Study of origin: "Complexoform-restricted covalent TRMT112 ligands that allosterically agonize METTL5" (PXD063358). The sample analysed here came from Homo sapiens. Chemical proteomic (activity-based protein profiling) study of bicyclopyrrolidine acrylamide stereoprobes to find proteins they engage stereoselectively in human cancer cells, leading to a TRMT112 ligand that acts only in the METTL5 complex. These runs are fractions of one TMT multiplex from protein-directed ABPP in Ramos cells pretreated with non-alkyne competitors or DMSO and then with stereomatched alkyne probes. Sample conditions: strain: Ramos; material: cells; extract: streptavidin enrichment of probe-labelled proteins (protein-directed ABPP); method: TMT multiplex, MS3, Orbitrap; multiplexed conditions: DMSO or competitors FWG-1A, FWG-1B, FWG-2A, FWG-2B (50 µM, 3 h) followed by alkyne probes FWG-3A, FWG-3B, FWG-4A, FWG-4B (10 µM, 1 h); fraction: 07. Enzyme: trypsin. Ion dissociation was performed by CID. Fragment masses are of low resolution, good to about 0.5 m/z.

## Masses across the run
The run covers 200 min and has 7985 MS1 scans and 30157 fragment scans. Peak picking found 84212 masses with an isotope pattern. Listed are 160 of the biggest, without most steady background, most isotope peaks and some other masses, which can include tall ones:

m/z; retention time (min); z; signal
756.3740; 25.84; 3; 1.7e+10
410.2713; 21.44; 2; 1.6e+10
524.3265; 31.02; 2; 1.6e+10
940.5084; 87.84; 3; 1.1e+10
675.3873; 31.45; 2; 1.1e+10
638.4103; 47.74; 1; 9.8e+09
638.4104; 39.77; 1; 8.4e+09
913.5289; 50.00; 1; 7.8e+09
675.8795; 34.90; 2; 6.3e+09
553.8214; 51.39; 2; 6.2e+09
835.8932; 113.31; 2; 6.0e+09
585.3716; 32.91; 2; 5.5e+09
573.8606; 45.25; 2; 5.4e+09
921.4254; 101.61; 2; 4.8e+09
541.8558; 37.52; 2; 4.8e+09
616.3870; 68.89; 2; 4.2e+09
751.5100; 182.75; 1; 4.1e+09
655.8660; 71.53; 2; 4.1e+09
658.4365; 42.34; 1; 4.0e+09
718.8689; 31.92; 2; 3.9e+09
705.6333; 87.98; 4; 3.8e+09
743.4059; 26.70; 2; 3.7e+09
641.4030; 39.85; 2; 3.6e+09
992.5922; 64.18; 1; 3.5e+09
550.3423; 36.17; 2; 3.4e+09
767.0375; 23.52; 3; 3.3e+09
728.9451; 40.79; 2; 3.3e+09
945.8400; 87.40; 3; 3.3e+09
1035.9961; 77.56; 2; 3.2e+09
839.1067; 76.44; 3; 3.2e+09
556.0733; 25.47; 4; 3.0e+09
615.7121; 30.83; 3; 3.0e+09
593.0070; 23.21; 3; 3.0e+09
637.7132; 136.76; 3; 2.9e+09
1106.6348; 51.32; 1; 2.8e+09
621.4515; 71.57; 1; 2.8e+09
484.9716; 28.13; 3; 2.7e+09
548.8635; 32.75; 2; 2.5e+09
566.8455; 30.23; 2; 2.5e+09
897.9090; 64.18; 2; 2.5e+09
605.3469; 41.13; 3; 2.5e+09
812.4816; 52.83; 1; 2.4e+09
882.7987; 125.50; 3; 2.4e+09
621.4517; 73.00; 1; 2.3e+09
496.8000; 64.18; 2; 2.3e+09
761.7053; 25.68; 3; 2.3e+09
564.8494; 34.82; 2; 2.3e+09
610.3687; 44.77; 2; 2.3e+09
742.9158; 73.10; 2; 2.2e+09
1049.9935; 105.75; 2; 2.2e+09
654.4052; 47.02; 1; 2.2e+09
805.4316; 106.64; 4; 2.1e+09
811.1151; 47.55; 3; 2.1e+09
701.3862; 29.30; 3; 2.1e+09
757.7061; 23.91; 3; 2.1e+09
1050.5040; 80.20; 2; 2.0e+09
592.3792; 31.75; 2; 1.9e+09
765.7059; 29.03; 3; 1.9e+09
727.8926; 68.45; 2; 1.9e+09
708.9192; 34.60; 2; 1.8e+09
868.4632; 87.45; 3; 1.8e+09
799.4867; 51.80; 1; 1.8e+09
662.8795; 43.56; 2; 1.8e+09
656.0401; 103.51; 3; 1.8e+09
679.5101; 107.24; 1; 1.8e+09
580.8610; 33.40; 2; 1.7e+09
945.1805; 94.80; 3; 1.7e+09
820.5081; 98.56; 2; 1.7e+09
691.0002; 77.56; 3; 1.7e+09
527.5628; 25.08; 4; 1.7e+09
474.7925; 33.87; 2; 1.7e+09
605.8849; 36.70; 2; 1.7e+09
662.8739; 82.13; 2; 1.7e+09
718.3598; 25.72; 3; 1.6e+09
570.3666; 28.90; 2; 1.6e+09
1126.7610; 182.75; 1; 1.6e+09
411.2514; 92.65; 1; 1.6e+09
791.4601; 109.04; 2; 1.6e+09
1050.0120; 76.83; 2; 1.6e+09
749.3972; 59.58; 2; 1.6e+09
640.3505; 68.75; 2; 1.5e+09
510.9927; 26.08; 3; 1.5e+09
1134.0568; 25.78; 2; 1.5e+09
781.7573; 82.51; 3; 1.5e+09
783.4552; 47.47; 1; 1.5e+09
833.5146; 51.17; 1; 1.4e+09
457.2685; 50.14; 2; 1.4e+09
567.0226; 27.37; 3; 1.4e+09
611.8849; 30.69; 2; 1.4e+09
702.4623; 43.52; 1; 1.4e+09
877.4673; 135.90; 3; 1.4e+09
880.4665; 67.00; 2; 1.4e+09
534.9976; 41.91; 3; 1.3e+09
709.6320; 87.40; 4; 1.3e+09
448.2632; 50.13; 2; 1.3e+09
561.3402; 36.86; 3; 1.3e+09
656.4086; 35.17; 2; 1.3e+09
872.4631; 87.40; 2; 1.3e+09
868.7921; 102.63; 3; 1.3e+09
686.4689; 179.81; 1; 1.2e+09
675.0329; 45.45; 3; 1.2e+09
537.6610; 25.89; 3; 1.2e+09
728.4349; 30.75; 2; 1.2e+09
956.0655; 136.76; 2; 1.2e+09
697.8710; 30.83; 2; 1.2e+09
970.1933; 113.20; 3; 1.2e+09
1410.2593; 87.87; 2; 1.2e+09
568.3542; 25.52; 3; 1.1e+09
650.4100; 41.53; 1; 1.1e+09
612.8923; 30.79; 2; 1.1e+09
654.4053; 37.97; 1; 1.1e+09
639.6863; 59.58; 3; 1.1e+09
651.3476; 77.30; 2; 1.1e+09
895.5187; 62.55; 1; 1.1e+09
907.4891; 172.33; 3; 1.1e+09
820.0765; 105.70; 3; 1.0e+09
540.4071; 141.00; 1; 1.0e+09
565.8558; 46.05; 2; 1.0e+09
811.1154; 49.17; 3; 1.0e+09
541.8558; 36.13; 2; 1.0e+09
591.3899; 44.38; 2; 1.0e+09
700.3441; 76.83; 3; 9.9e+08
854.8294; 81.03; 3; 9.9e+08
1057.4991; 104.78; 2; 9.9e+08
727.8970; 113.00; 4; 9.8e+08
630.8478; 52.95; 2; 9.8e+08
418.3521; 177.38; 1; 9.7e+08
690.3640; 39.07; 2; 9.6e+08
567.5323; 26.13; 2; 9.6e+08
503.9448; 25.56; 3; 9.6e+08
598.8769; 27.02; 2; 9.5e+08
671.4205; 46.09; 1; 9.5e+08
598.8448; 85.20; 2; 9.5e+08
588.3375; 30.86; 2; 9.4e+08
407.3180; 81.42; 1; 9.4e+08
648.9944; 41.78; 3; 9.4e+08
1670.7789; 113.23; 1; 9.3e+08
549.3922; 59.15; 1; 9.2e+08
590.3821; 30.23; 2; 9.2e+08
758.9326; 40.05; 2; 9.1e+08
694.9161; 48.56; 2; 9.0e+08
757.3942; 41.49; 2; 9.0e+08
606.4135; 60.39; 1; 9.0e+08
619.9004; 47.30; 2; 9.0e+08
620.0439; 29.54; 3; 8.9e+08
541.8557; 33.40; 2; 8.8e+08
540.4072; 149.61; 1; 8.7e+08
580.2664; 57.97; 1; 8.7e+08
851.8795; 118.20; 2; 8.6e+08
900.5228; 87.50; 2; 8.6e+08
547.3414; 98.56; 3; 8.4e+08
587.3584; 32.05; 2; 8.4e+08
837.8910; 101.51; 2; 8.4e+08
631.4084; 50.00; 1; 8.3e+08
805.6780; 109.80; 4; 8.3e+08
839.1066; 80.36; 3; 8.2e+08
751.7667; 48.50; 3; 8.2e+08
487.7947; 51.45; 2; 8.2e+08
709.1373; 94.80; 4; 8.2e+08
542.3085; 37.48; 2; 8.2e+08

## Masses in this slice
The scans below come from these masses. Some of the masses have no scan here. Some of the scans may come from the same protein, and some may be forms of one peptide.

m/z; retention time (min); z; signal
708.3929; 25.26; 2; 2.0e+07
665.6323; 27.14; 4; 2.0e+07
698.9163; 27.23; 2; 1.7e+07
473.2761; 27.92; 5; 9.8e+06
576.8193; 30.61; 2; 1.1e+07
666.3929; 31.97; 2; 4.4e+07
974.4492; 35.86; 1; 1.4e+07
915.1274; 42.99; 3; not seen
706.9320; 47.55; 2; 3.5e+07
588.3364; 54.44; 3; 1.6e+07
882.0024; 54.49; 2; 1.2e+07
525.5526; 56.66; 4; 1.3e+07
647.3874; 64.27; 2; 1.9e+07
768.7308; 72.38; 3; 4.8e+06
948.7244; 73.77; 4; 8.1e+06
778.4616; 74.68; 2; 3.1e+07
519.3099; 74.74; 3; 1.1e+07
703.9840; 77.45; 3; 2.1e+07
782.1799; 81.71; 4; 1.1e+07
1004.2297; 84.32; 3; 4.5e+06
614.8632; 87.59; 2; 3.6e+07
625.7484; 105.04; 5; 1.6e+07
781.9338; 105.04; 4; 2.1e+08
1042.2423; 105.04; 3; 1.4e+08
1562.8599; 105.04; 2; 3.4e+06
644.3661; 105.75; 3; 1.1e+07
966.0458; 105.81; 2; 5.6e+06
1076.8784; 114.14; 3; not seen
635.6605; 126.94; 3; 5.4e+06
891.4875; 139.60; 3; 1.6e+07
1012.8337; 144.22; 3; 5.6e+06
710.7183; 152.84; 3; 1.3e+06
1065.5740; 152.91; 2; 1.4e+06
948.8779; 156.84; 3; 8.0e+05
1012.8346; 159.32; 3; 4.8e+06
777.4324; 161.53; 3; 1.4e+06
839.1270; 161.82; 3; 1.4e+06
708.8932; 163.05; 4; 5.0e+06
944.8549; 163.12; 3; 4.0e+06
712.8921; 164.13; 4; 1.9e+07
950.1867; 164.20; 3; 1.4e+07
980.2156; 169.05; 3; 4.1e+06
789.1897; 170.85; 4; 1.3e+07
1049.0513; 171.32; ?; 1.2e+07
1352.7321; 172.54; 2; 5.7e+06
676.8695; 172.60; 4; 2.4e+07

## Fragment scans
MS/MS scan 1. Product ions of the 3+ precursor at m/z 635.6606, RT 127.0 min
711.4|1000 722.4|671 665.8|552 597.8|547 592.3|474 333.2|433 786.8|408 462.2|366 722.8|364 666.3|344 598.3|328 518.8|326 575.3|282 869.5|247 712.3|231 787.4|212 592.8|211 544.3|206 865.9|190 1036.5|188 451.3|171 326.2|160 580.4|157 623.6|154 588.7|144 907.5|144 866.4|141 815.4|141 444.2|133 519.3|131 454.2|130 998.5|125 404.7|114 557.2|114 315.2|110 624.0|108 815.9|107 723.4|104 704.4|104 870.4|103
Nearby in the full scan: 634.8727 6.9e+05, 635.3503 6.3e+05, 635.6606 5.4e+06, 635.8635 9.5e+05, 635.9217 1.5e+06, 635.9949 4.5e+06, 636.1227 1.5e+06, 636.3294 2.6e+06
Leading candidate: (+304.21)-N(+0.98)GYAPVEFFLEGTR
Match probability: 95%
Peak identities: 333.2: y3 +GTR, 462.2: y4 +E, 575.3: y5 +L, 722.4: y6 +F, 869.5: y7 +F, 998.5: y8 +E, 597.8: y10^2 +PV, 711.4: b4, 404.7: b5^2 +P, 907.5: b6 +V, 1036.5: b7 +E, 518.8: b7^2, 592.3: b8^2 +F, 665.8: b9^2 +F, 722.8: b10^2 +L, 786.8: b11^2 +E, 815.4: b12^2 +G, 865.9: b13^2 +T, 315.2: y3-18, 444.2: y4-18, 704.4: y6-18, 712.3: b4 iso1, 870.4: y7 iso1

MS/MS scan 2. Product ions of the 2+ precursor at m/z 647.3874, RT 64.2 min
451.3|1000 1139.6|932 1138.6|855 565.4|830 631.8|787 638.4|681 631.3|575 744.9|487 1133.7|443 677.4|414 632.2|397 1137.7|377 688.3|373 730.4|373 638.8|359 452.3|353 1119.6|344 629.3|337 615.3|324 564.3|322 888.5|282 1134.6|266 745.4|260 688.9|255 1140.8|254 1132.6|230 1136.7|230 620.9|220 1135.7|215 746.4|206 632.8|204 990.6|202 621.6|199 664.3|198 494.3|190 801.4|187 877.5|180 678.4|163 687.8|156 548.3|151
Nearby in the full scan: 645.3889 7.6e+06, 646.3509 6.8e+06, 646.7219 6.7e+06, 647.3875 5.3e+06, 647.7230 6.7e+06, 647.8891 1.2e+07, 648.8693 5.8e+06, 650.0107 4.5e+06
Leading candidate: (+304.21)-TTVASLLER
Match probability: 90%
Peak identities: 688.3: y6, 888.5: y8 +TV, 677.4: b4, 877.5: b6 +SL, 990.6: b7 +L, 1119.6: b8 +E, 638.4: precursor-18^2, 678.4: b4 iso1

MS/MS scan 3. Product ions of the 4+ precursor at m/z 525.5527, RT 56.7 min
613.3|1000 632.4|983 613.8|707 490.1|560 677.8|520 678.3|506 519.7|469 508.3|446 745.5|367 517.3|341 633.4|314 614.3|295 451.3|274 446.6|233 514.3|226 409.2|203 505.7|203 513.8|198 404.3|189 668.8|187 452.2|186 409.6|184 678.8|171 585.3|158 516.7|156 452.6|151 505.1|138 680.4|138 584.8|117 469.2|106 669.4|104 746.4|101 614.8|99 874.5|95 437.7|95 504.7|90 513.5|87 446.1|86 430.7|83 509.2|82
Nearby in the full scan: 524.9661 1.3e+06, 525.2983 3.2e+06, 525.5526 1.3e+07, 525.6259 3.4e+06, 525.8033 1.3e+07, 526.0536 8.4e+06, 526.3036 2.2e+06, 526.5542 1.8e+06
Leading candidate: (+304.21)-VIDIEGC(+57.02)AHIVHK(+304.21)
Match probability: 99%
Peak identities: 451.3: y1 +K(+304.21), 469.2: y5^2, 505.1: y6^2 +A, 585.3: y7^2 +C(+57.02), 613.3: y8^2 +G, 677.8: y9^2 +E, 490.1: y10^3 +I, 404.3: b1 +(+304.21)-V, 517.3: b2 +I, 632.4: b3 +D, 745.5: b4 +I, 874.5: b5 +E, 633.4: b3 iso1, 746.4: b4 iso1

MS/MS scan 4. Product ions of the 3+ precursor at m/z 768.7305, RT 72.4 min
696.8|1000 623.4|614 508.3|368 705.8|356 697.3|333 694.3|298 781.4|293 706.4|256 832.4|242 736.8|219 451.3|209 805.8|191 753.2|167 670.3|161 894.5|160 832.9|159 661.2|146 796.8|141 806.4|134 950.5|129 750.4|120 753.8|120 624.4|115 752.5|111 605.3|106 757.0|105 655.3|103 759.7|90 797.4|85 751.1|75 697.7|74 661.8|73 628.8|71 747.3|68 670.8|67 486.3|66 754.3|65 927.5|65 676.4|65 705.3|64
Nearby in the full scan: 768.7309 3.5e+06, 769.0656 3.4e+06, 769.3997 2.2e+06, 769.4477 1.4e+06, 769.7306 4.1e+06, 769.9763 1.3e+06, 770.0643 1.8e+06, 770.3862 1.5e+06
Leading candidate: (+304.21)-EAMNSIC(+57.02)QTALSADGK(+304.21)
Match probability: 99%
Peak identities: 451.3: y1 +K(+304.21), 508.3: y2 +G, 623.4: y3 +D, 694.3: y4 +A, 781.4: y5 +S, 894.5: y6 +L, 750.4: b4, 950.5: b6 +SI, 670.3: b9^2 +C(+57.02)QT, 705.8: b10^2 +A, 805.8: b12^2 +LS, 605.3: y3-18, 676.4: y4-18, 696.8: b10-18^2, 832.4: b13-18^2, 624.4: y3 iso1

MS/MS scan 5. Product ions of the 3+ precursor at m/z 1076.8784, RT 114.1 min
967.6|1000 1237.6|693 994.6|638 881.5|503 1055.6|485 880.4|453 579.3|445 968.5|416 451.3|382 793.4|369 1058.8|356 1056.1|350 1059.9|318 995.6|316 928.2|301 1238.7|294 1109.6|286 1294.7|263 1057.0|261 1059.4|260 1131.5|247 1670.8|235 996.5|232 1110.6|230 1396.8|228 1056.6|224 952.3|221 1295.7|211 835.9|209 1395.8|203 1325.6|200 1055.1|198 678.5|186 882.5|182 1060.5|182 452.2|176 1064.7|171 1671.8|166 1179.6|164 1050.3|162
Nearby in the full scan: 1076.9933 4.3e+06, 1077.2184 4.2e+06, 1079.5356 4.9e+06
Leading candidate: (+304.21)-FTSQLLDQ(+0.98)GTSQC(+57.02)YDVLSSDVQK(+304.21)
Match probability: 40%
Close rivals: (+304.21)-FTSQLLDQGTSQ(+0.98)C(+57.02)YDVLSSDVQK(+304.21) - 25%; (+304.21)-FTSQ(+0.98)LLDQGTSQC(+57.02)YDVLSSDVQK(+304.21) - 20%
Too few site-determining ions to place the modification firmly.
Peak identities (top candidate): 451.3: y1 +K(+304.21), 579.3: y2 +Q, 678.5: y3 +V, 793.4: y4 +D, 880.4: y5 +S, 1179.6: y8 +VLS, 1294.7: y9 +D, 881.5: b5, 994.6: b6 +L, 1109.6: b7 +D, 1396.8: b10 +Q(+0.98)GT, 1131.5: b17^2, 1325.6: b21^2, 967.6: y6 or y14^2, 882.5: b5 iso1, 995.6: b6 iso1, 1110.6: b7 iso1

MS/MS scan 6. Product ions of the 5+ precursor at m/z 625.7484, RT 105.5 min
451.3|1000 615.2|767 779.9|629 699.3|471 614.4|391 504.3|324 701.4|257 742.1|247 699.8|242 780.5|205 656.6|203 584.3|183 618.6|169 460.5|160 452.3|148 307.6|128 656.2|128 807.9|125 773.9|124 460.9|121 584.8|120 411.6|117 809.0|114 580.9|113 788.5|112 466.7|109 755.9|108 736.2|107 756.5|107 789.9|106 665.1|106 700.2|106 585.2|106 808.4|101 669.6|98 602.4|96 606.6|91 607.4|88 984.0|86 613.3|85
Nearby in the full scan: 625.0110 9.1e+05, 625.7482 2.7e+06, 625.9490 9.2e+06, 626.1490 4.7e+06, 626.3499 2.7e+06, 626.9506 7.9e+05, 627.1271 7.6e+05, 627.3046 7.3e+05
Leading candidate: (+304.21)-SK(+304.21)ELTTEIDNNIEQISSYK(+304.21)
Match probability: 90%
Peak identities: 451.3: y1 +K(+304.21), 614.4: y2 +Y, 307.6: y2^2, 701.4: y3 +S, 788.5: y4 +S, 807.9: y11^2, 584.3: b5^2, 699.3: b7^2 +TE, 755.9: b8^2 +I, 984.0: b12^2, 452.3: y1 iso1

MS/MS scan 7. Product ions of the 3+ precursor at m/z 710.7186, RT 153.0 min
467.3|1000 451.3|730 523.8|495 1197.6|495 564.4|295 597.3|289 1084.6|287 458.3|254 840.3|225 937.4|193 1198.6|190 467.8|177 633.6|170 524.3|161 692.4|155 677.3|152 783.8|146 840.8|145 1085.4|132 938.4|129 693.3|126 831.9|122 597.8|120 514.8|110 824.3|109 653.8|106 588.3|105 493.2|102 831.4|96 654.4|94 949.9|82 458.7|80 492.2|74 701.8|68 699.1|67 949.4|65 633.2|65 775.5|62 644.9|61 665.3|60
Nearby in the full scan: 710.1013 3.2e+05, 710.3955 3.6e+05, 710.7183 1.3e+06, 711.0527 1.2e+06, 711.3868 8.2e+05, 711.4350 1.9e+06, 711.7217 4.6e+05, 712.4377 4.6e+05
Leading candidate: DVFADEFIFLPGNTLK(+304.21)
Match probability: 99%
Peak identities: 451.3: y1 +K(+304.21), 564.4: y2 +L, 665.3: y3 +T, 467.3: y6^2 +PGN, 523.8: y7^2 +L, 597.3: y8^2 +F, 653.8: y9^2 +I, 677.3: b6, 824.3: b7 +F, 937.4: b8 +I, 1084.6: b9 +F, 1197.6: b10 +L, 783.8: b14^2, 588.3: y8-18^2, 644.9: y9-18^2, 949.4: y14-18^2, 831.4: b15-18^2, 938.4: b8 iso1, 1085.4: b9 iso1, 1198.6: b10 iso1

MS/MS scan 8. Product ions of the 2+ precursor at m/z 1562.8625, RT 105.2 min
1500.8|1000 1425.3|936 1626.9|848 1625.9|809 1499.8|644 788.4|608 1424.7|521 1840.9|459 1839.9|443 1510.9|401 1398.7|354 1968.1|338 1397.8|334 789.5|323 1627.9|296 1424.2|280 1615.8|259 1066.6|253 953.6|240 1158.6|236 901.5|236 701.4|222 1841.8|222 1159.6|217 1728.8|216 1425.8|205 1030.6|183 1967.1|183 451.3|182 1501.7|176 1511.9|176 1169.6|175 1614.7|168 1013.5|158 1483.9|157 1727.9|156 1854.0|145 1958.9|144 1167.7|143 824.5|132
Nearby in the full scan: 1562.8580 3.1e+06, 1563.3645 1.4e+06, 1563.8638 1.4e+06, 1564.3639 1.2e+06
The same neutral mass as scan 6, in a different charge state and at about the same time. The peaks in common include that scan's y1, y3 and y4.
Leading candidate: (+304.21)-SK(+304.21)ELTTEIDNNIEQISSYK(+304.21)
Match probability: 98%
Peak identities: 451.3: y1 +K(+304.21), 701.4: y3 +SY, 788.4: y4 +S, 901.5: y5 +I, 1158.6: y7 +EQ, 1499.8: y10 +NNI, 1614.7: y11 +D, 1727.9: y12 +I, 824.5: b2 +(+304.21)-SK(+304.21), 953.6: b3 +E, 1066.6: b4 +L, 1167.7: b5 +T, 1397.8: b7 +TE, 1510.9: b8 +I, 1625.9: b9 +D, 1854.0: b11 +NN, 1967.1: b12 +I, 1169.6: b15^2 +EQI, 1839.9: y13-17, 789.5: y4 iso1, 1159.6: y7 iso1, 1398.7: b7 iso1, 1511.9: b8 iso1, 1626.9: b9 iso1, 1840.9: y13-17 iso1

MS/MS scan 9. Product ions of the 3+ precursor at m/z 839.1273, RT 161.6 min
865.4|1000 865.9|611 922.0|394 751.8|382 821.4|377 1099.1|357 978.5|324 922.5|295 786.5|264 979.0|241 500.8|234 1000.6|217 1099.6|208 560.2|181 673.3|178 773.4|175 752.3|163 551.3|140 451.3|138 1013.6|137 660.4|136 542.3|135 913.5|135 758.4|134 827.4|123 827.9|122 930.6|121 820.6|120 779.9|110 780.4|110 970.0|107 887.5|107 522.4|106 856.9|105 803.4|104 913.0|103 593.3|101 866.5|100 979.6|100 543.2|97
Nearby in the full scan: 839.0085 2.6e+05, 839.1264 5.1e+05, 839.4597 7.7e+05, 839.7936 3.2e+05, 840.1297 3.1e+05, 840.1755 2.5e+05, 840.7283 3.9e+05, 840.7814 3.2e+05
Leading candidate: (+304.21)-NQILNLTTDNANILLQIDNA
Match probability: 90%
Peak identities: 560.2: y5, 673.3: y6 +L, 786.5: y7 +L, 1013.6: y9 +NI, 660.4: b3 +(+304.21)-NQI, 773.4: b4 +L, 887.5: b5 +N, 1000.6: b6 +L, 751.8: b11^2, 865.4: b13^2 +NI, 922.0: b14^2 +L, 978.5: b15^2 +L, 1099.1: b17^2 +QI, 542.3: y5-18, 913.0: b14-18^2

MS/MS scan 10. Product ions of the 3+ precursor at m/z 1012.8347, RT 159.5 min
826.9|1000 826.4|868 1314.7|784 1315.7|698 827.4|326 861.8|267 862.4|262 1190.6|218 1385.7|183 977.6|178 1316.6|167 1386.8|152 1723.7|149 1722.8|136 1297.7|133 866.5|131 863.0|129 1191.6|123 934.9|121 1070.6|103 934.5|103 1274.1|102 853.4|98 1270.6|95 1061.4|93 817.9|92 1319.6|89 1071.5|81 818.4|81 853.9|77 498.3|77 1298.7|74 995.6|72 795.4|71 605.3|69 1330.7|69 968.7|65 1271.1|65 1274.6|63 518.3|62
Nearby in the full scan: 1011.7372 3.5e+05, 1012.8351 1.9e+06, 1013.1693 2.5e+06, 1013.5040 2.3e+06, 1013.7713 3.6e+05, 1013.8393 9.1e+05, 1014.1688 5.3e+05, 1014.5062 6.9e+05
Leading candidate: (+304.21)-NVSTGDVNVEM(+15.99)NAAPGVDLTQLLNNM
Match probability: 90%
Peak identities: 1061.4: y9, 1314.7: y12 +PGV, 1385.7: y13 +A, 518.3: b2 +(+304.21)-NV, 605.3: b3 +S, 977.6: b7, 1190.6: b9 +NV, 1319.6: b10 +E, 826.9: b13^2 +M(+15.99)NA, 1722.8: b14 +A, 861.8: b14^2, 1274.1: b22^2, 1330.7: b23^2 +L, 1297.7: y12-17, 817.9: b13-18^2 or b13-17^2, 853.4: b14-18^2 or b14-17^2, 1191.6: b9 iso1, 1298.7: y12-17 iso1, 1315.7: y12 iso1, 1386.8: y13 iso1, 1723.7: b14 iso1

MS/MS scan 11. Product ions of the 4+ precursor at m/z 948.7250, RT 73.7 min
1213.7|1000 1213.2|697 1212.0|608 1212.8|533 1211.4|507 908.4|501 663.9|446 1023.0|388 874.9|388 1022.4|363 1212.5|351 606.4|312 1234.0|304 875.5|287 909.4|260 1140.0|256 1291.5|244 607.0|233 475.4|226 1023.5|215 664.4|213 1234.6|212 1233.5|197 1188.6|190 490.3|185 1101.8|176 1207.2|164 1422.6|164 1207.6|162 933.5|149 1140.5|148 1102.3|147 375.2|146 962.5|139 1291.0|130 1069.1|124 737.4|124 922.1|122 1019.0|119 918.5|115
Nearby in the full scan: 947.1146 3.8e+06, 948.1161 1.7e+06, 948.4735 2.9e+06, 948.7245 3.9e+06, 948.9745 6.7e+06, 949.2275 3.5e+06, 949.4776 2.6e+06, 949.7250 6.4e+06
Leading candidate: (+304.21)-K(+304.21)LVFDDFC(+57.02)DSSNVSNK(+304.21)DSSEDDISR
Match probability: 99%
Peak identities: 375.2: y3 +ISR, 490.3: y4 +D, 908.4: y8, 1023.0: y16^2, 1234.0: y19^2 +FC(+57.02)D, 1291.5: y20^2 +D, 1422.6: y22^2 +FD, 475.4: b3^2 +(+304.21)-K(+304.21)LV, 1212.0: b5 +FD, 606.4: b5^2, 663.9: b6^2 +D, 874.9: b9^2 +FC(+57.02)D, 918.5: b10^2 +S, 1019.0: b12^2 +SN, 1101.8: b21^3, 1140.0: b22^3 +D, 737.4: b1 or b7^2, 962.5: b17^3 or b11^2, 909.4: y8 iso1

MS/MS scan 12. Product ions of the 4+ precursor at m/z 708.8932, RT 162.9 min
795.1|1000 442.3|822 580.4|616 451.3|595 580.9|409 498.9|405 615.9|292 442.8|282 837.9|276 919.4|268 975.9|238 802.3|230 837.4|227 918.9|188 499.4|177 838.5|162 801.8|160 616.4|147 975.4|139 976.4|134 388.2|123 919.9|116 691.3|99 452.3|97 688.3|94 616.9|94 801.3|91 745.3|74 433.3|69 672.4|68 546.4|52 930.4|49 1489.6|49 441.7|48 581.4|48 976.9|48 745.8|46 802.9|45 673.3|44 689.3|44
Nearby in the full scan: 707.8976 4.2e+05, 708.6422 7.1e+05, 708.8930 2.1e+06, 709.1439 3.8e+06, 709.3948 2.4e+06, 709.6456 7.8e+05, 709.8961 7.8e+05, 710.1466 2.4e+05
Leading candidate: ADLEMQIESLTEELAYLK(+304.21)K(+304.21)
Match probability: 99%
Peak identities: 451.3: y1 +K(+304.21), 442.3: y2^2 +K(+304.21), 498.9: y3^2 +L, 580.4: y4^2 +Y, 615.9: y5^2 +A, 688.3: b6, 801.3: b7 +I, 930.4: b8 +E, 616.4: b11^2 +SLT, 1489.6: b13 +EE, 745.3: b13^2, 837.9: b15^2 +LA, 919.4: b16^2 +Y, 975.9: b17^2 +L, 433.3: y1-18, 801.8: b14^2 or y8^2, 452.3: y1 iso1, 689.3: b6 iso1

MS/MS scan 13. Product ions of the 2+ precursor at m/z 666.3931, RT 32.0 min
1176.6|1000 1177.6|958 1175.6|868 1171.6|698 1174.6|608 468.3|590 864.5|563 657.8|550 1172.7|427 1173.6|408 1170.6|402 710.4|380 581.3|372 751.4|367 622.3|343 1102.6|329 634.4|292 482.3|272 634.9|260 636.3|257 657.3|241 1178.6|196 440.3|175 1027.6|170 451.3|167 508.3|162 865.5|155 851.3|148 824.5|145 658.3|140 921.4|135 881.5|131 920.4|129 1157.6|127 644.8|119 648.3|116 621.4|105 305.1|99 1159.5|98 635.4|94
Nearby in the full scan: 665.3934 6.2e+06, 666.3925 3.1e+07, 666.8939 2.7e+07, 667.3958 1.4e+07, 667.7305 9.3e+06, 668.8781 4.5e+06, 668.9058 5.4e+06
Leading candidate: unidentified

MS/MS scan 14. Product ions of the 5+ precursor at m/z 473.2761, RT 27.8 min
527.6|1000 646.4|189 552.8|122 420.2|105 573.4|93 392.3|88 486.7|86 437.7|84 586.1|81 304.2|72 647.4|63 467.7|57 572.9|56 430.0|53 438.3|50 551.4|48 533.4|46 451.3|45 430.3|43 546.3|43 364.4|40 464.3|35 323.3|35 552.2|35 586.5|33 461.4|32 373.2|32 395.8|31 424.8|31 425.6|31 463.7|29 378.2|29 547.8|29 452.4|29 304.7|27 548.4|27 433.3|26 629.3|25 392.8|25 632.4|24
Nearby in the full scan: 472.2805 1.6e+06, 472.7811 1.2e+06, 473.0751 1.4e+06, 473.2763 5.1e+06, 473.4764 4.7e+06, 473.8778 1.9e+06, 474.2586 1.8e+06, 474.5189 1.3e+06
Leading candidate: none found

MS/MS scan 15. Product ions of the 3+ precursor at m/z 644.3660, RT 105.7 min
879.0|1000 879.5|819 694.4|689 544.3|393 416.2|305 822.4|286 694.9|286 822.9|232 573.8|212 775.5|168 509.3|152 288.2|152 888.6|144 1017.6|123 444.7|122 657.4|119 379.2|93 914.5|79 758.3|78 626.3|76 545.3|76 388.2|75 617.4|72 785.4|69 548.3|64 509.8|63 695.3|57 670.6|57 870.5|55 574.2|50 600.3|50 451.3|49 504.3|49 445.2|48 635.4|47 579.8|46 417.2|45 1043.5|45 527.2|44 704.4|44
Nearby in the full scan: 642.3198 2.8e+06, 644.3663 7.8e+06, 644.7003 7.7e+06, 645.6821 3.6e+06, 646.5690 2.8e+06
Leading candidate: (+304.21)-AQISALEEQLQQIR
Match probability: 99%
Peak identities: 288.2: y2 +IR, 416.2: y3 +Q, 544.3: y4 +Q, 657.4: y5 +L, 785.4: y6 +Q, 914.5: y7 +E, 1043.5: y8 +E, 504.3: b2 +(+304.21)-AQ, 617.4: b3 +I, 704.4: b4 +S, 775.5: b5 +A, 888.6: b6 +L, 444.7: b6^2, 1017.6: b7 +E, 509.3: b7^2, 573.8: b8^2 +E, 694.4: b10^2 +QL, 822.4: b12^2 +QQ, 879.0: b13^2 +I, 527.2: y4-17, 600.3: b3-17, 417.2: y3 iso1, 545.3: y4 iso1

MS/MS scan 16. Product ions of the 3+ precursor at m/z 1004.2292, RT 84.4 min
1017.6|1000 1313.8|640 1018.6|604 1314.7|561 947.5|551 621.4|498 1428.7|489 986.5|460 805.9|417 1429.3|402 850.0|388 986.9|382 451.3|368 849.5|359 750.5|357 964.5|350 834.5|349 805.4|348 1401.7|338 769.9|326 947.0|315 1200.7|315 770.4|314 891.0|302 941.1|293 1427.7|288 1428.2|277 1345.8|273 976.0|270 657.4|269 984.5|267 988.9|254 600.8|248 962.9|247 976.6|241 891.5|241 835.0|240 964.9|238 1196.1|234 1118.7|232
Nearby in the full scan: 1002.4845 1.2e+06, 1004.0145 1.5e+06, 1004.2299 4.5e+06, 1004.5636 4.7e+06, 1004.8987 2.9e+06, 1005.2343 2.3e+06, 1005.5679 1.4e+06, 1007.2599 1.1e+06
Leading candidate: (+304.21)-QNRPSLAELPQAGPETPGLEGLK(+304.21)
Match probability: 90%
Peak identities: 451.3: y1 +K(+304.21), 621.4: y3 +GL, 750.5: y4 +E, 1017.6: y7 +PGL, 1118.7: y8 +T, 1401.7: y11 +GPE, 849.5: y14^2 +PQA, 1200.7: b8, 600.8: b8^2, 1313.8: b9 +L, 657.4: b9^2, 769.9: b11^2 +PQ, 805.9: b12^2 +A, 834.5: b13^2 +G, 947.5: b15^2 +PE, 1196.1: b20^2, 988.9: b16-18^2 or b16-17^2, 1018.6: y7 iso1, 1314.7: b9 iso1

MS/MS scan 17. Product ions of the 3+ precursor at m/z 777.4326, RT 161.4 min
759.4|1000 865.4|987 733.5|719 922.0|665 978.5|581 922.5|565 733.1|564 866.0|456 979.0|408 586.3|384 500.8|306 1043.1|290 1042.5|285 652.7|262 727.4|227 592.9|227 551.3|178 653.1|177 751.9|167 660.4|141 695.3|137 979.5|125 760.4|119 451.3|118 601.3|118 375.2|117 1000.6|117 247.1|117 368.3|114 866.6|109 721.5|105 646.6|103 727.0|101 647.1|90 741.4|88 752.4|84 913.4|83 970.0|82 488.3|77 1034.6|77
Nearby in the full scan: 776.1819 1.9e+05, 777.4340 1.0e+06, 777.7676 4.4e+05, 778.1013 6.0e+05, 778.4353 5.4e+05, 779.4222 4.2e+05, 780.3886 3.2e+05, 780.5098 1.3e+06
Relative to scan 9, the neutral mass is about 185.08 Da lighter. The peaks in common include scan 9's b3, b6, b11^2, b13^2, b14^2 and b15^2. Shifted by that mass: that scan's y5 to 375.2 (y3 here), y6 to 488.3 (y4 here), y7 to 601.3 (y5 here).
Leading candidate: (+304.21)-NQILNLTTDNANILLQID
Match probability: 90%
Peak identities: 247.1: y2 +ID, 375.2: y3 +Q, 488.3: y4 +L, 601.3: y5 +L, 660.4: b3 +(+304.21)-NQI, 1000.6: b6 +LNL, 500.8: b6^2, 751.9: b11^2, 865.4: b13^2 +NI, 922.0: b14^2 +L, 978.5: b15^2 +L, 1043.1: b16^2 +Q, 1034.6: b16-17^2

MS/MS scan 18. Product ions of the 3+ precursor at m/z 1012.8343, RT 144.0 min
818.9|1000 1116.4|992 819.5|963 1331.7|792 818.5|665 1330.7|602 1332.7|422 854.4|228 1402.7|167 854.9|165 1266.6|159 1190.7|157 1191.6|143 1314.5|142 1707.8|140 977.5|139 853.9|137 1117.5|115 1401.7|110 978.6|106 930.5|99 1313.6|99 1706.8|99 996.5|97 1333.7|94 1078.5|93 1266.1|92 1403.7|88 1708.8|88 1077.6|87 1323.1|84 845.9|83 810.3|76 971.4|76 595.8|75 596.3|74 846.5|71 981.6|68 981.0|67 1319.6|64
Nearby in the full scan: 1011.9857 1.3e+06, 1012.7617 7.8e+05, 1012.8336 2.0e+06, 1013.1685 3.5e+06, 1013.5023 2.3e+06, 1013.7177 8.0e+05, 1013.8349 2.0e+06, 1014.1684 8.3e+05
The same precursor as scan 10, but 16 min earlier. A modification may sit on another residue here, which would move the fragments between the two sites. Shared peaks include that scan's b7, b9 and b10.
Leading candidate: (+304.21)-NVSTGDVNVEMNAAPGVDLTQLLNNM(+15.99)
Match probability: 60%
Peak identities: 1077.6: y9, 1330.7: y12 +PGV, 1401.7: y13 +A, 977.5: b7, 1190.7: b9 +NV, 595.8: b9^2, 1319.6: b10 +E, 818.5: b13^2 +MNA, 1706.8: b14 +A, 853.9: b14^2, 1266.1: b22^2, 971.4: b17-18^2, 1313.6: y12-17 or b23-18^2, 978.6: b7 iso1, 1191.6: b9 iso1

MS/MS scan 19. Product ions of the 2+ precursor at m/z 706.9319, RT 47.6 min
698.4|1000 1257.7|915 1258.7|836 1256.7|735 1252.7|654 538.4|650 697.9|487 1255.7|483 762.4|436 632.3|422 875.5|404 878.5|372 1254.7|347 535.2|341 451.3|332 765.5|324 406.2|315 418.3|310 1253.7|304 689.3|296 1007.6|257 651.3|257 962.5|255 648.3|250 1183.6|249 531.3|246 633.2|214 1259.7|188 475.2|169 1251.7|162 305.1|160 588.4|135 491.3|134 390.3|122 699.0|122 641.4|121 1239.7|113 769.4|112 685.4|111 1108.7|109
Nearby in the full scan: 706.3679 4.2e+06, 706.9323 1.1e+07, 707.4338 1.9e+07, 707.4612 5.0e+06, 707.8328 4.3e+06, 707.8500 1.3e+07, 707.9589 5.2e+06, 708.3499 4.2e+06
Leading candidate: (+304.21)-TELNLSK(+304.21)
Match probability: 99%
Peak identities: 451.3: y1 +K(+304.21), 538.4: y2 +S, 651.3: y3 +L, 765.5: y4 +N, 878.5: y5 +L, 1007.6: y6 +E, 406.2: b1 +(+304.21)-T, 535.2: b2 +E, 648.3: b3 +L, 762.4: b4 +N, 875.5: b5 +L, 962.5: b6 +S, 698.4: precursor-18^2

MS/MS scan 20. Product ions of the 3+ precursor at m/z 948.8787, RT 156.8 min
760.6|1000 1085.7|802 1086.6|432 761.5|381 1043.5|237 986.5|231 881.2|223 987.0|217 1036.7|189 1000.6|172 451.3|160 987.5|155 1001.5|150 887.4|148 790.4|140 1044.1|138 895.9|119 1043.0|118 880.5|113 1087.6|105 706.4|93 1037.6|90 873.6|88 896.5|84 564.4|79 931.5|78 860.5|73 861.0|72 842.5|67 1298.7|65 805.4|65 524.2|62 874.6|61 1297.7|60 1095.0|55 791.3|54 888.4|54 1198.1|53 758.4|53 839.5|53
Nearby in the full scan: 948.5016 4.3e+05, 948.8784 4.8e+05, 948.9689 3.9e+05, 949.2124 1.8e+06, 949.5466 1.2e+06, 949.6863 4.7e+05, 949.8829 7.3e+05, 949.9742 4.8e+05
Leading candidate: (+304.21)-DLQEPVVPDPDVSIYLPVLK(+304.21)
Match probability: 99%
Peak identities: 451.3: y1 +K(+304.21), 564.4: y2 +L, 760.6: y4 +PV, 873.6: y5 +L, 1036.7: y6 +Y, 880.5: y13^2, 790.4: b4, 887.4: b5 +P, 986.5: b6 +V, 1085.7: b7 +V, 1297.7: b9 +PD, 805.4: b12^2 +PDV, 987.0: b15^2 +SIY, 1043.5: b16^2 +L, 839.5: b13-18^2, 895.9: b14-18^2, 761.5: y4 iso1, 791.3: b4 iso1, 874.6: y5 iso1, 888.4: b5 iso1, 1037.6: y6 iso1, 1086.6: b7 iso1

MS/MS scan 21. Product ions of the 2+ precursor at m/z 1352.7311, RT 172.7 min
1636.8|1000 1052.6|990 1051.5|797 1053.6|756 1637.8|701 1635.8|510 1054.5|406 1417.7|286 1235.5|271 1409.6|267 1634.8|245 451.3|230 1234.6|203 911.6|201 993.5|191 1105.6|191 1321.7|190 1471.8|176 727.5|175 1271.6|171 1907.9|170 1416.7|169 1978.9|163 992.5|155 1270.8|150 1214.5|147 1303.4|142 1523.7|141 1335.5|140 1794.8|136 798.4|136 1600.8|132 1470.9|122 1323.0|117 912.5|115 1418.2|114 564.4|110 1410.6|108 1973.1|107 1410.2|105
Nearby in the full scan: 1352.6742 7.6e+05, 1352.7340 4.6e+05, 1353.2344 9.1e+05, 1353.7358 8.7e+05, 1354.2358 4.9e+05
Leading candidate: (+304.21)-ADLEMQIESLTEELAYLK(+304.21)
Match probability: 99%
Peak identities: 451.3: y1 +K(+304.21), 564.4: y2 +L, 727.5: y3 +Y, 798.4: y4 +A, 911.6: y5 +L, 1270.8: y8 +TEE, 1470.9: y10 +SL, 1051.5: y15^2, 992.5: b6, 1105.6: b7 +I, 1234.6: b8 +E, 1321.7: b9 +S, 1416.7: b10-18, 1417.7: b10-17, 912.5: y5 iso1

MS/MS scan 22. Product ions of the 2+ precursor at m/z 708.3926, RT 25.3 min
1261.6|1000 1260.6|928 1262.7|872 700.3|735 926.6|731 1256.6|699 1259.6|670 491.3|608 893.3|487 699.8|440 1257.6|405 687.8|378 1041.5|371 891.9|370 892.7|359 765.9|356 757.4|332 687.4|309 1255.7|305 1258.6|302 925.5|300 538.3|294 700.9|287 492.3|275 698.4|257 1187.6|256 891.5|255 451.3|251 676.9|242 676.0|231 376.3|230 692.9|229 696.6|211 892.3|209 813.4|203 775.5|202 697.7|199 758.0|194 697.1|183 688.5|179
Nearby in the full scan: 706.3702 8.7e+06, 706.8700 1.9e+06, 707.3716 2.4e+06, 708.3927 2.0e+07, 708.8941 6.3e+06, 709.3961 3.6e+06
Leading candidate: (+304.21)-ADLNC(+57.02)SK(+304.21)
Match probability: 98%
Peak identities: 451.3: y1 +K(+304.21), 538.3: y2 +S, 698.4: y3 +C(+57.02), 925.5: y5 +LN, 376.3: b1 +(+304.21)-A, 491.3: b2 +D

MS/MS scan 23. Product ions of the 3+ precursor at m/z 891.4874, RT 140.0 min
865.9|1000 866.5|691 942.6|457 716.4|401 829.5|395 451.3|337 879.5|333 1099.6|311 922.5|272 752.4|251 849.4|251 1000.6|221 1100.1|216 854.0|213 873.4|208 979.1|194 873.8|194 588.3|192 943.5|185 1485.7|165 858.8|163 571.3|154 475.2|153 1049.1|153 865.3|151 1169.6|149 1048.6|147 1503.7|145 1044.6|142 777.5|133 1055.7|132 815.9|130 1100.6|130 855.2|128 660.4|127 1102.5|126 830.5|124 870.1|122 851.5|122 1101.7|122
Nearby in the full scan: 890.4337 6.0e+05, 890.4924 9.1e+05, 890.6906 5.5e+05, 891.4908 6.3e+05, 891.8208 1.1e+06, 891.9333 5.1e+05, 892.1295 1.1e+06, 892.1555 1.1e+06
Relative to scan 9, the neutral mass is about 157.08 Da heavier. Shared peaks include scan 9's b3, b6, b13^2, b14^2 and b17^2.
Leading candidate: (+304.21)-NQILNLTTDN(+0.98)ANILLQIDNAR
Match probability: 70%
Close rivals: (+304.21)-NQILN(+0.98)LTTDNANILLQIDNAR - 10%; (+304.21)-N(+0.98)QILNLTTDNANILLQIDNAR - 5%
Too few site-determining ions to place the modification firmly.
Peak identities (top candidate): 475.2: y4, 588.3: y5 +I, 716.4: y6 +Q, 829.5: y7 +L, 942.6: y8 +L, 1055.7: y9 +I, 1169.6: y10 +N, 660.4: b3 +(+304.21)-NQI, 1000.6: b6 +LNL, 1503.7: b11, 752.4: b11^2, 865.9: b13^2 +NI, 922.5: b14^2 +L, 979.1: b15^2 +L, 1099.6: b17^2 +QI, 571.3: y5-17, 777.5: y14-18^2, 830.5: y7 iso1, 943.5: y8 iso1

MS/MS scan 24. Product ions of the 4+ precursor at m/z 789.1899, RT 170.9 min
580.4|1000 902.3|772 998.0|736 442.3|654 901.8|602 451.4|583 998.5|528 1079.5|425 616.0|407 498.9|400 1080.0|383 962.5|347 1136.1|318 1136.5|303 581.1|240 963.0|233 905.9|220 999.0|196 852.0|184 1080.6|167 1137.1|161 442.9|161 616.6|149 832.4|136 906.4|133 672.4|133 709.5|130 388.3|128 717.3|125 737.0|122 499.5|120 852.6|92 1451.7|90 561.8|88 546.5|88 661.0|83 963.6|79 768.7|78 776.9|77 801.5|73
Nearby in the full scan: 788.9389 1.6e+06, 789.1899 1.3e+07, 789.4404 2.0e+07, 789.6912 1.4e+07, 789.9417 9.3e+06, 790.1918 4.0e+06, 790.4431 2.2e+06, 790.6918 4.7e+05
Against scan 12, the neutral mass is about 321.19 Da heavier. The peaks in common include scan 12's y1, y2^2, y3^2, y4^2 and y5^2. Moved by the same mass, divided by the ion's charge: that scan's b11^2 to 776.9, b13^2 to 905.9, b16^2 to 1079.5, b17^2 to 1136.1.
Leading candidate: (+304.21)-ADLEM(+15.99)Q(+0.98)IESLTEELAYLK(+304.21)K(+304.21)
Match probability: 80%
Peak identities: 451.4: y1 +K(+304.21), 442.3: y2^2 +K(+304.21), 498.9: y3^2 +L, 580.4: y4^2 +Y, 616.0: y5^2 +A, 737.0: y7^2 +EL, 801.5: y8^2 +E, 852.0: y9^2 +T, 561.8: b7^2, 1451.7: b10 +ESL, 776.9: b11^2 +T, 905.9: b13^2 +EE, 962.5: b14^2 +L, 998.0: b15^2 +A, 1079.5: b16^2 +Y, 1136.1: b17^2 +L, 661.0: b9-18^2, 717.3: b10-18^2, 832.4: b12-18^2, 672.4: y6^2 or y12-18^3

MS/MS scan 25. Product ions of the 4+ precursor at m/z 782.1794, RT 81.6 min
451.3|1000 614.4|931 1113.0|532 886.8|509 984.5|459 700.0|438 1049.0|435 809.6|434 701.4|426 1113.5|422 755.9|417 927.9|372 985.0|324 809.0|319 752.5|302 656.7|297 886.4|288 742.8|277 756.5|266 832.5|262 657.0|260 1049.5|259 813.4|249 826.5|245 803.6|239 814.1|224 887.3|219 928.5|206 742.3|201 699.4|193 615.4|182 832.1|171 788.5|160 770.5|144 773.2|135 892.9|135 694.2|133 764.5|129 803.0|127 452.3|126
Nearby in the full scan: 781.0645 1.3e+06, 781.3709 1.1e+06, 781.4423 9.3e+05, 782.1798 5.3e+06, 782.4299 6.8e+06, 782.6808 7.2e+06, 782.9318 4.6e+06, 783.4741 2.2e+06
Against scan 8, the neutral mass is about 0.98 Da heavier. Shared peaks include scan 8's y1, y3 and y4.
Leading candidate: (+304.21)-SK(+304.21)ELTTEIDNN(+0.98)IEQISSYK(+304.21)
Match probability: 55%
Close rivals: (+304.21)-SK(+304.21)ELTTEIDN(+0.98)NIEQISSYK(+304.21) - 40%
Too few site-determining ions to place the modification firmly.
Peak identities (top candidate): 451.3: y1 +K(+304.21), 614.4: y2 +Y, 701.4: y3 +S, 788.5: y4 +S, 694.2: y9^2, 699.4: b7^2, 755.9: b8^2 +I, 813.4: b9^2 +D, 927.9: b11^2 +NN(+0.98), 984.5: b12^2 +I, 1049.0: b13^2 +E, 1113.0: b14^2 +Q, 770.5: y4-18, 452.3: y1 iso1, 615.4: y2 iso1

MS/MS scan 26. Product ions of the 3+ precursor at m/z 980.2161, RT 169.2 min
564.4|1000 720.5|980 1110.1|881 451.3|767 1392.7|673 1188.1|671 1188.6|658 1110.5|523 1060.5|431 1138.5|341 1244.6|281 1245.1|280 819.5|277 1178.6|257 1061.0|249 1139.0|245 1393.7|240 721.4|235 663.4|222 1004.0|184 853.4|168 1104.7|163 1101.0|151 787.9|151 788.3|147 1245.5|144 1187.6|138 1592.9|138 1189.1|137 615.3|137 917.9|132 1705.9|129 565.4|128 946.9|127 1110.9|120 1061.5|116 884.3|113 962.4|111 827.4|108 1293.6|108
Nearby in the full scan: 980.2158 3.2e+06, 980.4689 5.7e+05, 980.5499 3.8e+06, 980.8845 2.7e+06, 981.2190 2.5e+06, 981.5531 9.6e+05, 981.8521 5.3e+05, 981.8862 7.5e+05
Leading candidate: (+304.21)-NFNAAQDLDVSLLEGDLVGVIK(+304.21)
Match probability: 99%
Peak identities: 451.3: y1 +K(+304.21), 564.4: y2 +I, 663.4: y3 +V, 720.5: y4 +G, 819.5: y5 +V, 1104.7: y8 +GDL, 1187.6: y20^2, 1178.6: b8, 1293.6: b9 +D, 1392.7: b10 +V, 1592.9: b12 +SL, 1705.9: b13 +L, 853.4: b13^2, 917.9: b14^2 +E, 946.9: b15^2 +G, 1004.0: b16^2 +D, 1060.5: b17^2 +L, 1110.1: b18^2 +V, 1138.5: b19^2 +G, 1188.1: b20^2 +V, 1244.6: b21^2 +I, 787.9: b12-18^2, 1101.0: b18-18^2, 565.4: y2 iso1, 721.4: y4 iso1, 1393.7: b10 iso1

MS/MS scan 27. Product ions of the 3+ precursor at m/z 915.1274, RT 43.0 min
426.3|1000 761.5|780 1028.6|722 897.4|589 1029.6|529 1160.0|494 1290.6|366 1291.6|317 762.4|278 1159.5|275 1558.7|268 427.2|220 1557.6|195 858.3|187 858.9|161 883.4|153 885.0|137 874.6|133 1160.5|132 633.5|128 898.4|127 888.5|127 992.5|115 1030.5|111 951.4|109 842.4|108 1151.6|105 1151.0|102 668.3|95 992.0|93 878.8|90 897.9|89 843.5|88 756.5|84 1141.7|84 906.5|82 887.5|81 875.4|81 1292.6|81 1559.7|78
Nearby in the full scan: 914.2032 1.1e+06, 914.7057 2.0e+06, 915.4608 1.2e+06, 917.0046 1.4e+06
Leading candidate: (+304.21)-SLQQPGLPSQSC(+57.02)SVQSSGGQPPGR
Match probability: 90%
Peak identities: 426.3: y4, 668.3: y7 +GGQ, 842.4: y9 +SS, 858.3: y17^2, 992.0: y20^2 +PGL, 633.5: b3 +(+304.21)-SLQ, 761.5: b4 +Q, 1028.6: b7 +PGL, 887.5: b14^2, 951.4: b15^2 +Q, 1160.0: b20^2, 897.4: b6-18, 1151.0: b20-18^2 or b20-17^2, 427.2: y4 iso1, 762.4: b4 iso1, 1029.6: b7 iso1

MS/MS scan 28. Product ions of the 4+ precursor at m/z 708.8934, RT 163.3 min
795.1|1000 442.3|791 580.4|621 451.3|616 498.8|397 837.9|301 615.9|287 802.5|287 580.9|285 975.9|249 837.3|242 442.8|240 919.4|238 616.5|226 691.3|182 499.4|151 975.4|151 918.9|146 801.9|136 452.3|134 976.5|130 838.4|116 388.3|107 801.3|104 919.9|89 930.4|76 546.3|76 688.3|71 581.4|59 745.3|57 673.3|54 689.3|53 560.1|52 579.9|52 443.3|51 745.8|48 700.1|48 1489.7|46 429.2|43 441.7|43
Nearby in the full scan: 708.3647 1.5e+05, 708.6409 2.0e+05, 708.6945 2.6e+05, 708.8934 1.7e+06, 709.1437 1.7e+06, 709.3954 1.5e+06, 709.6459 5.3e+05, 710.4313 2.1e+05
The same precursor as scan 12 and at about the same time. The peaks in common include that scan's b15^2, b16^2, b17^2, y1, y2^2, y3^2, y4^2 and y5^2.
Leading candidate: ADLEMQIESLTEELAYLK(+304.21)K(+304.21)
Match probability: 99%
Peak identities: 451.3: y1 +K(+304.21), 442.3: y2^2 +K(+304.21), 498.8: y3^2 +L, 580.4: y4^2 +Y, 615.9: y5^2 +A, 429.2: b4, 560.1: b5 +M, 688.3: b6 +Q, 801.3: b7 +I, 930.4: b8 +E, 616.5: b11^2 +SLT, 1489.7: b13 +EE, 745.3: b13^2, 837.9: b15^2 +LA, 919.4: b16^2 +Y, 975.9: b17^2 +L, 801.9: b14^2 or y8^2, 452.3: y1 iso1

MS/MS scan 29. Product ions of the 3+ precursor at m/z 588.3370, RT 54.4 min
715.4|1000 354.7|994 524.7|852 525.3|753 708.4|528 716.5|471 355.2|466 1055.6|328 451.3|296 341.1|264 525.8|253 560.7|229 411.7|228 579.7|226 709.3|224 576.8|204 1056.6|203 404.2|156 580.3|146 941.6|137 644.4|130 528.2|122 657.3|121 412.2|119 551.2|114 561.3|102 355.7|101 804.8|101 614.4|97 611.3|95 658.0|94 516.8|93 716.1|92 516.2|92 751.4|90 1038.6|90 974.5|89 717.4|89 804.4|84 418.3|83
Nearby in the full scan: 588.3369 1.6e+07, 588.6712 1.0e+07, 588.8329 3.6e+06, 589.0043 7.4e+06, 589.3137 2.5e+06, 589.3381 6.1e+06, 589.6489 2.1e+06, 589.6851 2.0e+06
Leading candidate: (+304.21)-VPITPENPC(+57.02)K(+304.21)
Match probability: 99%
Peak identities: 451.3: y1 +K(+304.21), 611.3: y2 +C(+57.02), 708.4: y3 +P, 354.7: y3^2, 411.7: y4^2 +N, 524.7: y6^2 +PE, 404.2: b1 +(+304.21)-V, 614.4: b3 +PI, 715.4: b4 +T, 941.6: b6 +PE, 1055.6: b7 +N, 528.2: b7^2, 576.8: b8^2 +P, 657.3: b9^2 +C(+57.02), 1038.6: b7-17, 709.3: y3 iso1, 1056.6: b7 iso1

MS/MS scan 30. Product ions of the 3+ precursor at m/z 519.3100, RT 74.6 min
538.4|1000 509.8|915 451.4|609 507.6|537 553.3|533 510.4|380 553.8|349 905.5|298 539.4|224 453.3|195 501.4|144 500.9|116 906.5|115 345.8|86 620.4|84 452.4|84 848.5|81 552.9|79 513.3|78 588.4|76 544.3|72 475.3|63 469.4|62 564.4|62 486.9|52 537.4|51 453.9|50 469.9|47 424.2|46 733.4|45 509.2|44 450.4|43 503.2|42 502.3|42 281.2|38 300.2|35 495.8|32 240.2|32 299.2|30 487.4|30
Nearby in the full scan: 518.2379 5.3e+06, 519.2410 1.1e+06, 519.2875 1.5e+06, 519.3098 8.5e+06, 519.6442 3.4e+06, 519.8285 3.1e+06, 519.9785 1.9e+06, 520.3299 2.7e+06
Leading candidate: (+304.21)-SLDLDGLSK(+304.21)
Match probability: 99%
Peak identities: 451.4: y1 +K(+304.21), 538.4: y2 +S, 620.4: b3 +(+304.21)-SLD, 733.4: b4 +L, 848.5: b5 +D, 905.5: b6 +G, 453.3: b6^2, 509.8: b7^2 +L, 553.3: b8^2 +S, 345.8: y4-18^2, 487.4: b2-18, 500.9: b7-18^2, 544.3: b8-18^2, 452.4: y1 iso1, 539.4: y2 iso1, 906.5: b6 iso1

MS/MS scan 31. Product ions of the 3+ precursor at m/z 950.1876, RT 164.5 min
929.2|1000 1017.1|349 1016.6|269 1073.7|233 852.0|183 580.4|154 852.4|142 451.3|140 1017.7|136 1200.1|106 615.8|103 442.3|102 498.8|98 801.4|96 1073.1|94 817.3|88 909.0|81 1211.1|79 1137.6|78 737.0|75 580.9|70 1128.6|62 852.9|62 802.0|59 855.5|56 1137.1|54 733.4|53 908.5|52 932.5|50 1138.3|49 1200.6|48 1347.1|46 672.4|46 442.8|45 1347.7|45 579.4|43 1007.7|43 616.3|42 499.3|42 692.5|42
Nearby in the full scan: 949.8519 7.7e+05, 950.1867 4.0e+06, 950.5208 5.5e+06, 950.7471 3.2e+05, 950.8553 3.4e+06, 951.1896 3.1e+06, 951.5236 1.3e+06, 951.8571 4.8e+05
Compared with scan 28, this peptide measures about 16.00 Da heavier. Recurring here: scan 28's y1, y2^2, y3^2 and y4^2. Shifted by that mass: scan 28's b7 to 817.3.
Leading candidate: ADLEM(+15.99)QIESLTEELAYLK(+304.21)K(+304.21)
Match probability: 99%
Peak identities: 451.3: y1 +K(+304.21), 442.3: y2^2 +K(+304.21), 498.8: y3^2 +L, 580.4: y4^2 +Y, 737.0: y7^2 +ELA, 852.0: y9^2 +TE, 909.0: y10^2 +L, 1016.6: y12^2 +ES, 1073.1: y13^2 +I, 1137.1: y14^2 +Q, 817.3: b7, 1200.1: b18^2, 1007.7: y12-18^2, 929.2: b8-17

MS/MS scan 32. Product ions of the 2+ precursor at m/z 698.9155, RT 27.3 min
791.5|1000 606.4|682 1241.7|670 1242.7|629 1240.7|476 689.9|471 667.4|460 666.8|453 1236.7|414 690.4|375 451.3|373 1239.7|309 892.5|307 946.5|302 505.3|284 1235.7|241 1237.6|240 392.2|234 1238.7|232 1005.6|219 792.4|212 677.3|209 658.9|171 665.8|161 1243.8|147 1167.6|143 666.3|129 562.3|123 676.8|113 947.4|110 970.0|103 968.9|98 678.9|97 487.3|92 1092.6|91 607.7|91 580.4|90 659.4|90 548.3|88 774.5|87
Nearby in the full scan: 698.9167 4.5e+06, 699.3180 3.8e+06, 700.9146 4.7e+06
Leading candidate: (+304.21)-SITPNEK(+304.21)
Match probability: 85%
Peak identities: 451.3: y1 +K(+304.21), 580.4: y2 +E, 791.5: y4 +PN, 892.5: y5 +T, 1005.6: y6 +I, 392.2: b1 +(+304.21)-S, 505.3: b2 +I, 606.4: b3 +T, 946.5: b6 +PNE, 562.3: y2-18, 677.3: y3-17, 774.5: y4-17, 487.3: b2-18, 689.9: precursor-18^2, 792.4: y4 iso1, 947.4: b6 iso1

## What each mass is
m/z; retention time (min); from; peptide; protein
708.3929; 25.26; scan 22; (+304.21)-ADLNC(+57.02)SK(+304.21); OBI1
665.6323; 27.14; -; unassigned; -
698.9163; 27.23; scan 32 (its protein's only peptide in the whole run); (+304.21)-SITPNEK(+304.21); MICU1 (rests on one peptide)
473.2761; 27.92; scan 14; unassigned; -
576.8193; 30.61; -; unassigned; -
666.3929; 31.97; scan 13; unassigned; -
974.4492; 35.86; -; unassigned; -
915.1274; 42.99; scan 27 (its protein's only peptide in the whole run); (+304.21)-SLQQPGLPSQSC(+57.02)SVQSSGGQPPGR; CRTC2 (rests on one peptide)
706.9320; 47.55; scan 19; (+304.21)-TELNLSK(+304.21); OBI1
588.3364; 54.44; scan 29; (+304.21)-VPITPENPC(+57.02)K(+304.21); OBI1
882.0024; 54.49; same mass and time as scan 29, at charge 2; (+304.21)-VPITPENPC(+57.02)K(+304.21); OBI1
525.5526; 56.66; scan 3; (+304.21)-VIDIEGC(+57.02)AHIVHK(+304.21); CTH
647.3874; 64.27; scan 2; (+304.21)-TTVASLLER; ABCB8
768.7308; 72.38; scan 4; (+304.21)-EAMNSIC(+57.02)QTALSADGK(+304.21); OBI1
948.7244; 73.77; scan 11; (+304.21)-K(+304.21)LVFDDFC(+57.02)DSSNVSNK(+304.21)DSSEDDISR; OBI1
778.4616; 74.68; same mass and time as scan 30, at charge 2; (+304.21)-SLDLDGLSK(+304.21); OBI1
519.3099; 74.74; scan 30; (+304.21)-SLDLDGLSK(+304.21); OBI1
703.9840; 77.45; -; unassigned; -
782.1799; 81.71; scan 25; (+304.21)-SK(+304.21)ELTTEIDNN(+0.98)IEQISSYK(+304.21) (site uncertain); KRT10 (or a close relative), a contaminant
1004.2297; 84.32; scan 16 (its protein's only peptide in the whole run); (+304.21)-QNRPSLAELPQAGPETPGLEGLK(+304.21); RIPK3 (rests on one peptide)
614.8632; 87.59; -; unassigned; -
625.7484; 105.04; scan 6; (+304.21)-SK(+304.21)ELTTEIDNNIEQISSYK(+304.21); KRT10 (or a close relative), a contaminant
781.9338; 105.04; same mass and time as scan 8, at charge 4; (+304.21)-SK(+304.21)ELTTEIDNNIEQISSYK(+304.21); KRT10 (or a close relative), a contaminant
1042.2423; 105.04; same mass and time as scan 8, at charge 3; (+304.21)-SK(+304.21)ELTTEIDNNIEQISSYK(+304.21); KRT10 (or a close relative), a contaminant
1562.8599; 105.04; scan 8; (+304.21)-SK(+304.21)ELTTEIDNNIEQISSYK(+304.21); KRT10 (or a close relative), a contaminant
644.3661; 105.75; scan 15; (+304.21)-AQISALEEQLQQIR; KRT10 (or a close relative), a contaminant
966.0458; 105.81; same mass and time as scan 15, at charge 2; (+304.21)-AQISALEEQLQQIR; KRT10 (or a close relative), a contaminant
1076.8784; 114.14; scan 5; (+304.21)-FTSQLLDQ(+0.98)GTSQC(+57.02)YDVLSSDVQK(+304.21) (site uncertain); GNPAT
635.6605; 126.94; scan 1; (+304.21)-N(+0.98)GYAPVEFFLEGTR; GNPAT
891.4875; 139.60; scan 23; (+304.21)-NQILNLTTDN(+0.98)ANILLQIDNAR (site uncertain); KRT10 (or a close relative), a contaminant
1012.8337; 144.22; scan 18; (+304.21)-NVSTGDVNVEMNAAPGVDLTQLLNNM(+15.99) (uncertain); KRT10 (or a close relative), a contaminant, if the peptide is right
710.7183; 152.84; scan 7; DVFADEFIFLPGNTLK(+304.21); GNPAT
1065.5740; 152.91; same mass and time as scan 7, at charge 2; DVFADEFIFLPGNTLK(+304.21); GNPAT
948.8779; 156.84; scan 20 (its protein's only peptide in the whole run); (+304.21)-DLQEPVVPDPDVSIYLPVLK(+304.21); HUS1 (rests on one peptide)
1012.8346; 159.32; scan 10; (+304.21)-NVSTGDVNVEM(+15.99)NAAPGVDLTQLLNNM; KRT10 (or a close relative), a contaminant
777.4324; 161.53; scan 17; (+304.21)-NQILNLTTDNANILLQID; KRT10 (or a close relative), a contaminant
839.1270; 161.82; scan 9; (+304.21)-NQILNLTTDNANILLQIDNA; KRT10 (or a close relative), a contaminant
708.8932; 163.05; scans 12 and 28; ADLEMQIESLTEELAYLK(+304.21)K(+304.21); KRT10 (or a close relative), a contaminant
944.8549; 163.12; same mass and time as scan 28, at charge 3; ADLEMQIESLTEELAYLK(+304.21)K(+304.21); KRT10 (or a close relative), a contaminant
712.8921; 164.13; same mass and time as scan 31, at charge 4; ADLEM(+15.99)QIESLTEELAYLK(+304.21)K(+304.21); KRT10 (or a close relative), a contaminant
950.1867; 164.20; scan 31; ADLEM(+15.99)QIESLTEELAYLK(+304.21)K(+304.21); KRT10 (or a close relative), a contaminant
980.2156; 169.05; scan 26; (+304.21)-NFNAAQDLDVSLLEGDLVGVIK(+304.21); DNMBP
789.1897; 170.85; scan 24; (+304.21)-ADLEM(+15.99)Q(+0.98)IESLTEELAYLK(+304.21)K(+304.21) (uncertain); KRT10 (or a close relative), a contaminant, if the peptide is right
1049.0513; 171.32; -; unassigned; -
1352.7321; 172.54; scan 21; (+304.21)-ADLEMQIESLTEELAYLK(+304.21); KRT10 (or a close relative), a contaminant
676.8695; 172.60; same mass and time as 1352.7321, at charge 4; (+304.21)-ADLEMQIESLTEELAYLK(+304.21); KRT10 (or a close relative), a contaminant

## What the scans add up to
- Scans 1, 5 and 7: 3 peptides of Dihydroxyacetone phosphate acyltransferase (GNPAT, O15228). These scans cover residues 233-246, 519-534 and 607-629 of its 680 residues.
- Scans 4, 11, 19, 22, 29 and 30: 6 peptides of ORC ubiquitin ligase 1 (OBI1, Q5W0B1). These scans cover residues 57-66, 265-280, 334-340, 425-449, 561-569 and 587-593 of its 726 residues.
- Scans 6, 8, 9, 10, 12, 15, 17, 21, 23, 25, 28 and 31: 8 peptides of Keratin, type I cytoskeletal 10 (KRT10, P13645), a common contaminant. These scans cover residues 208-228, 267-285, 296-321, 344-362 and 409-422 of its 584 residues. Scans 18 and 24 may belong here too.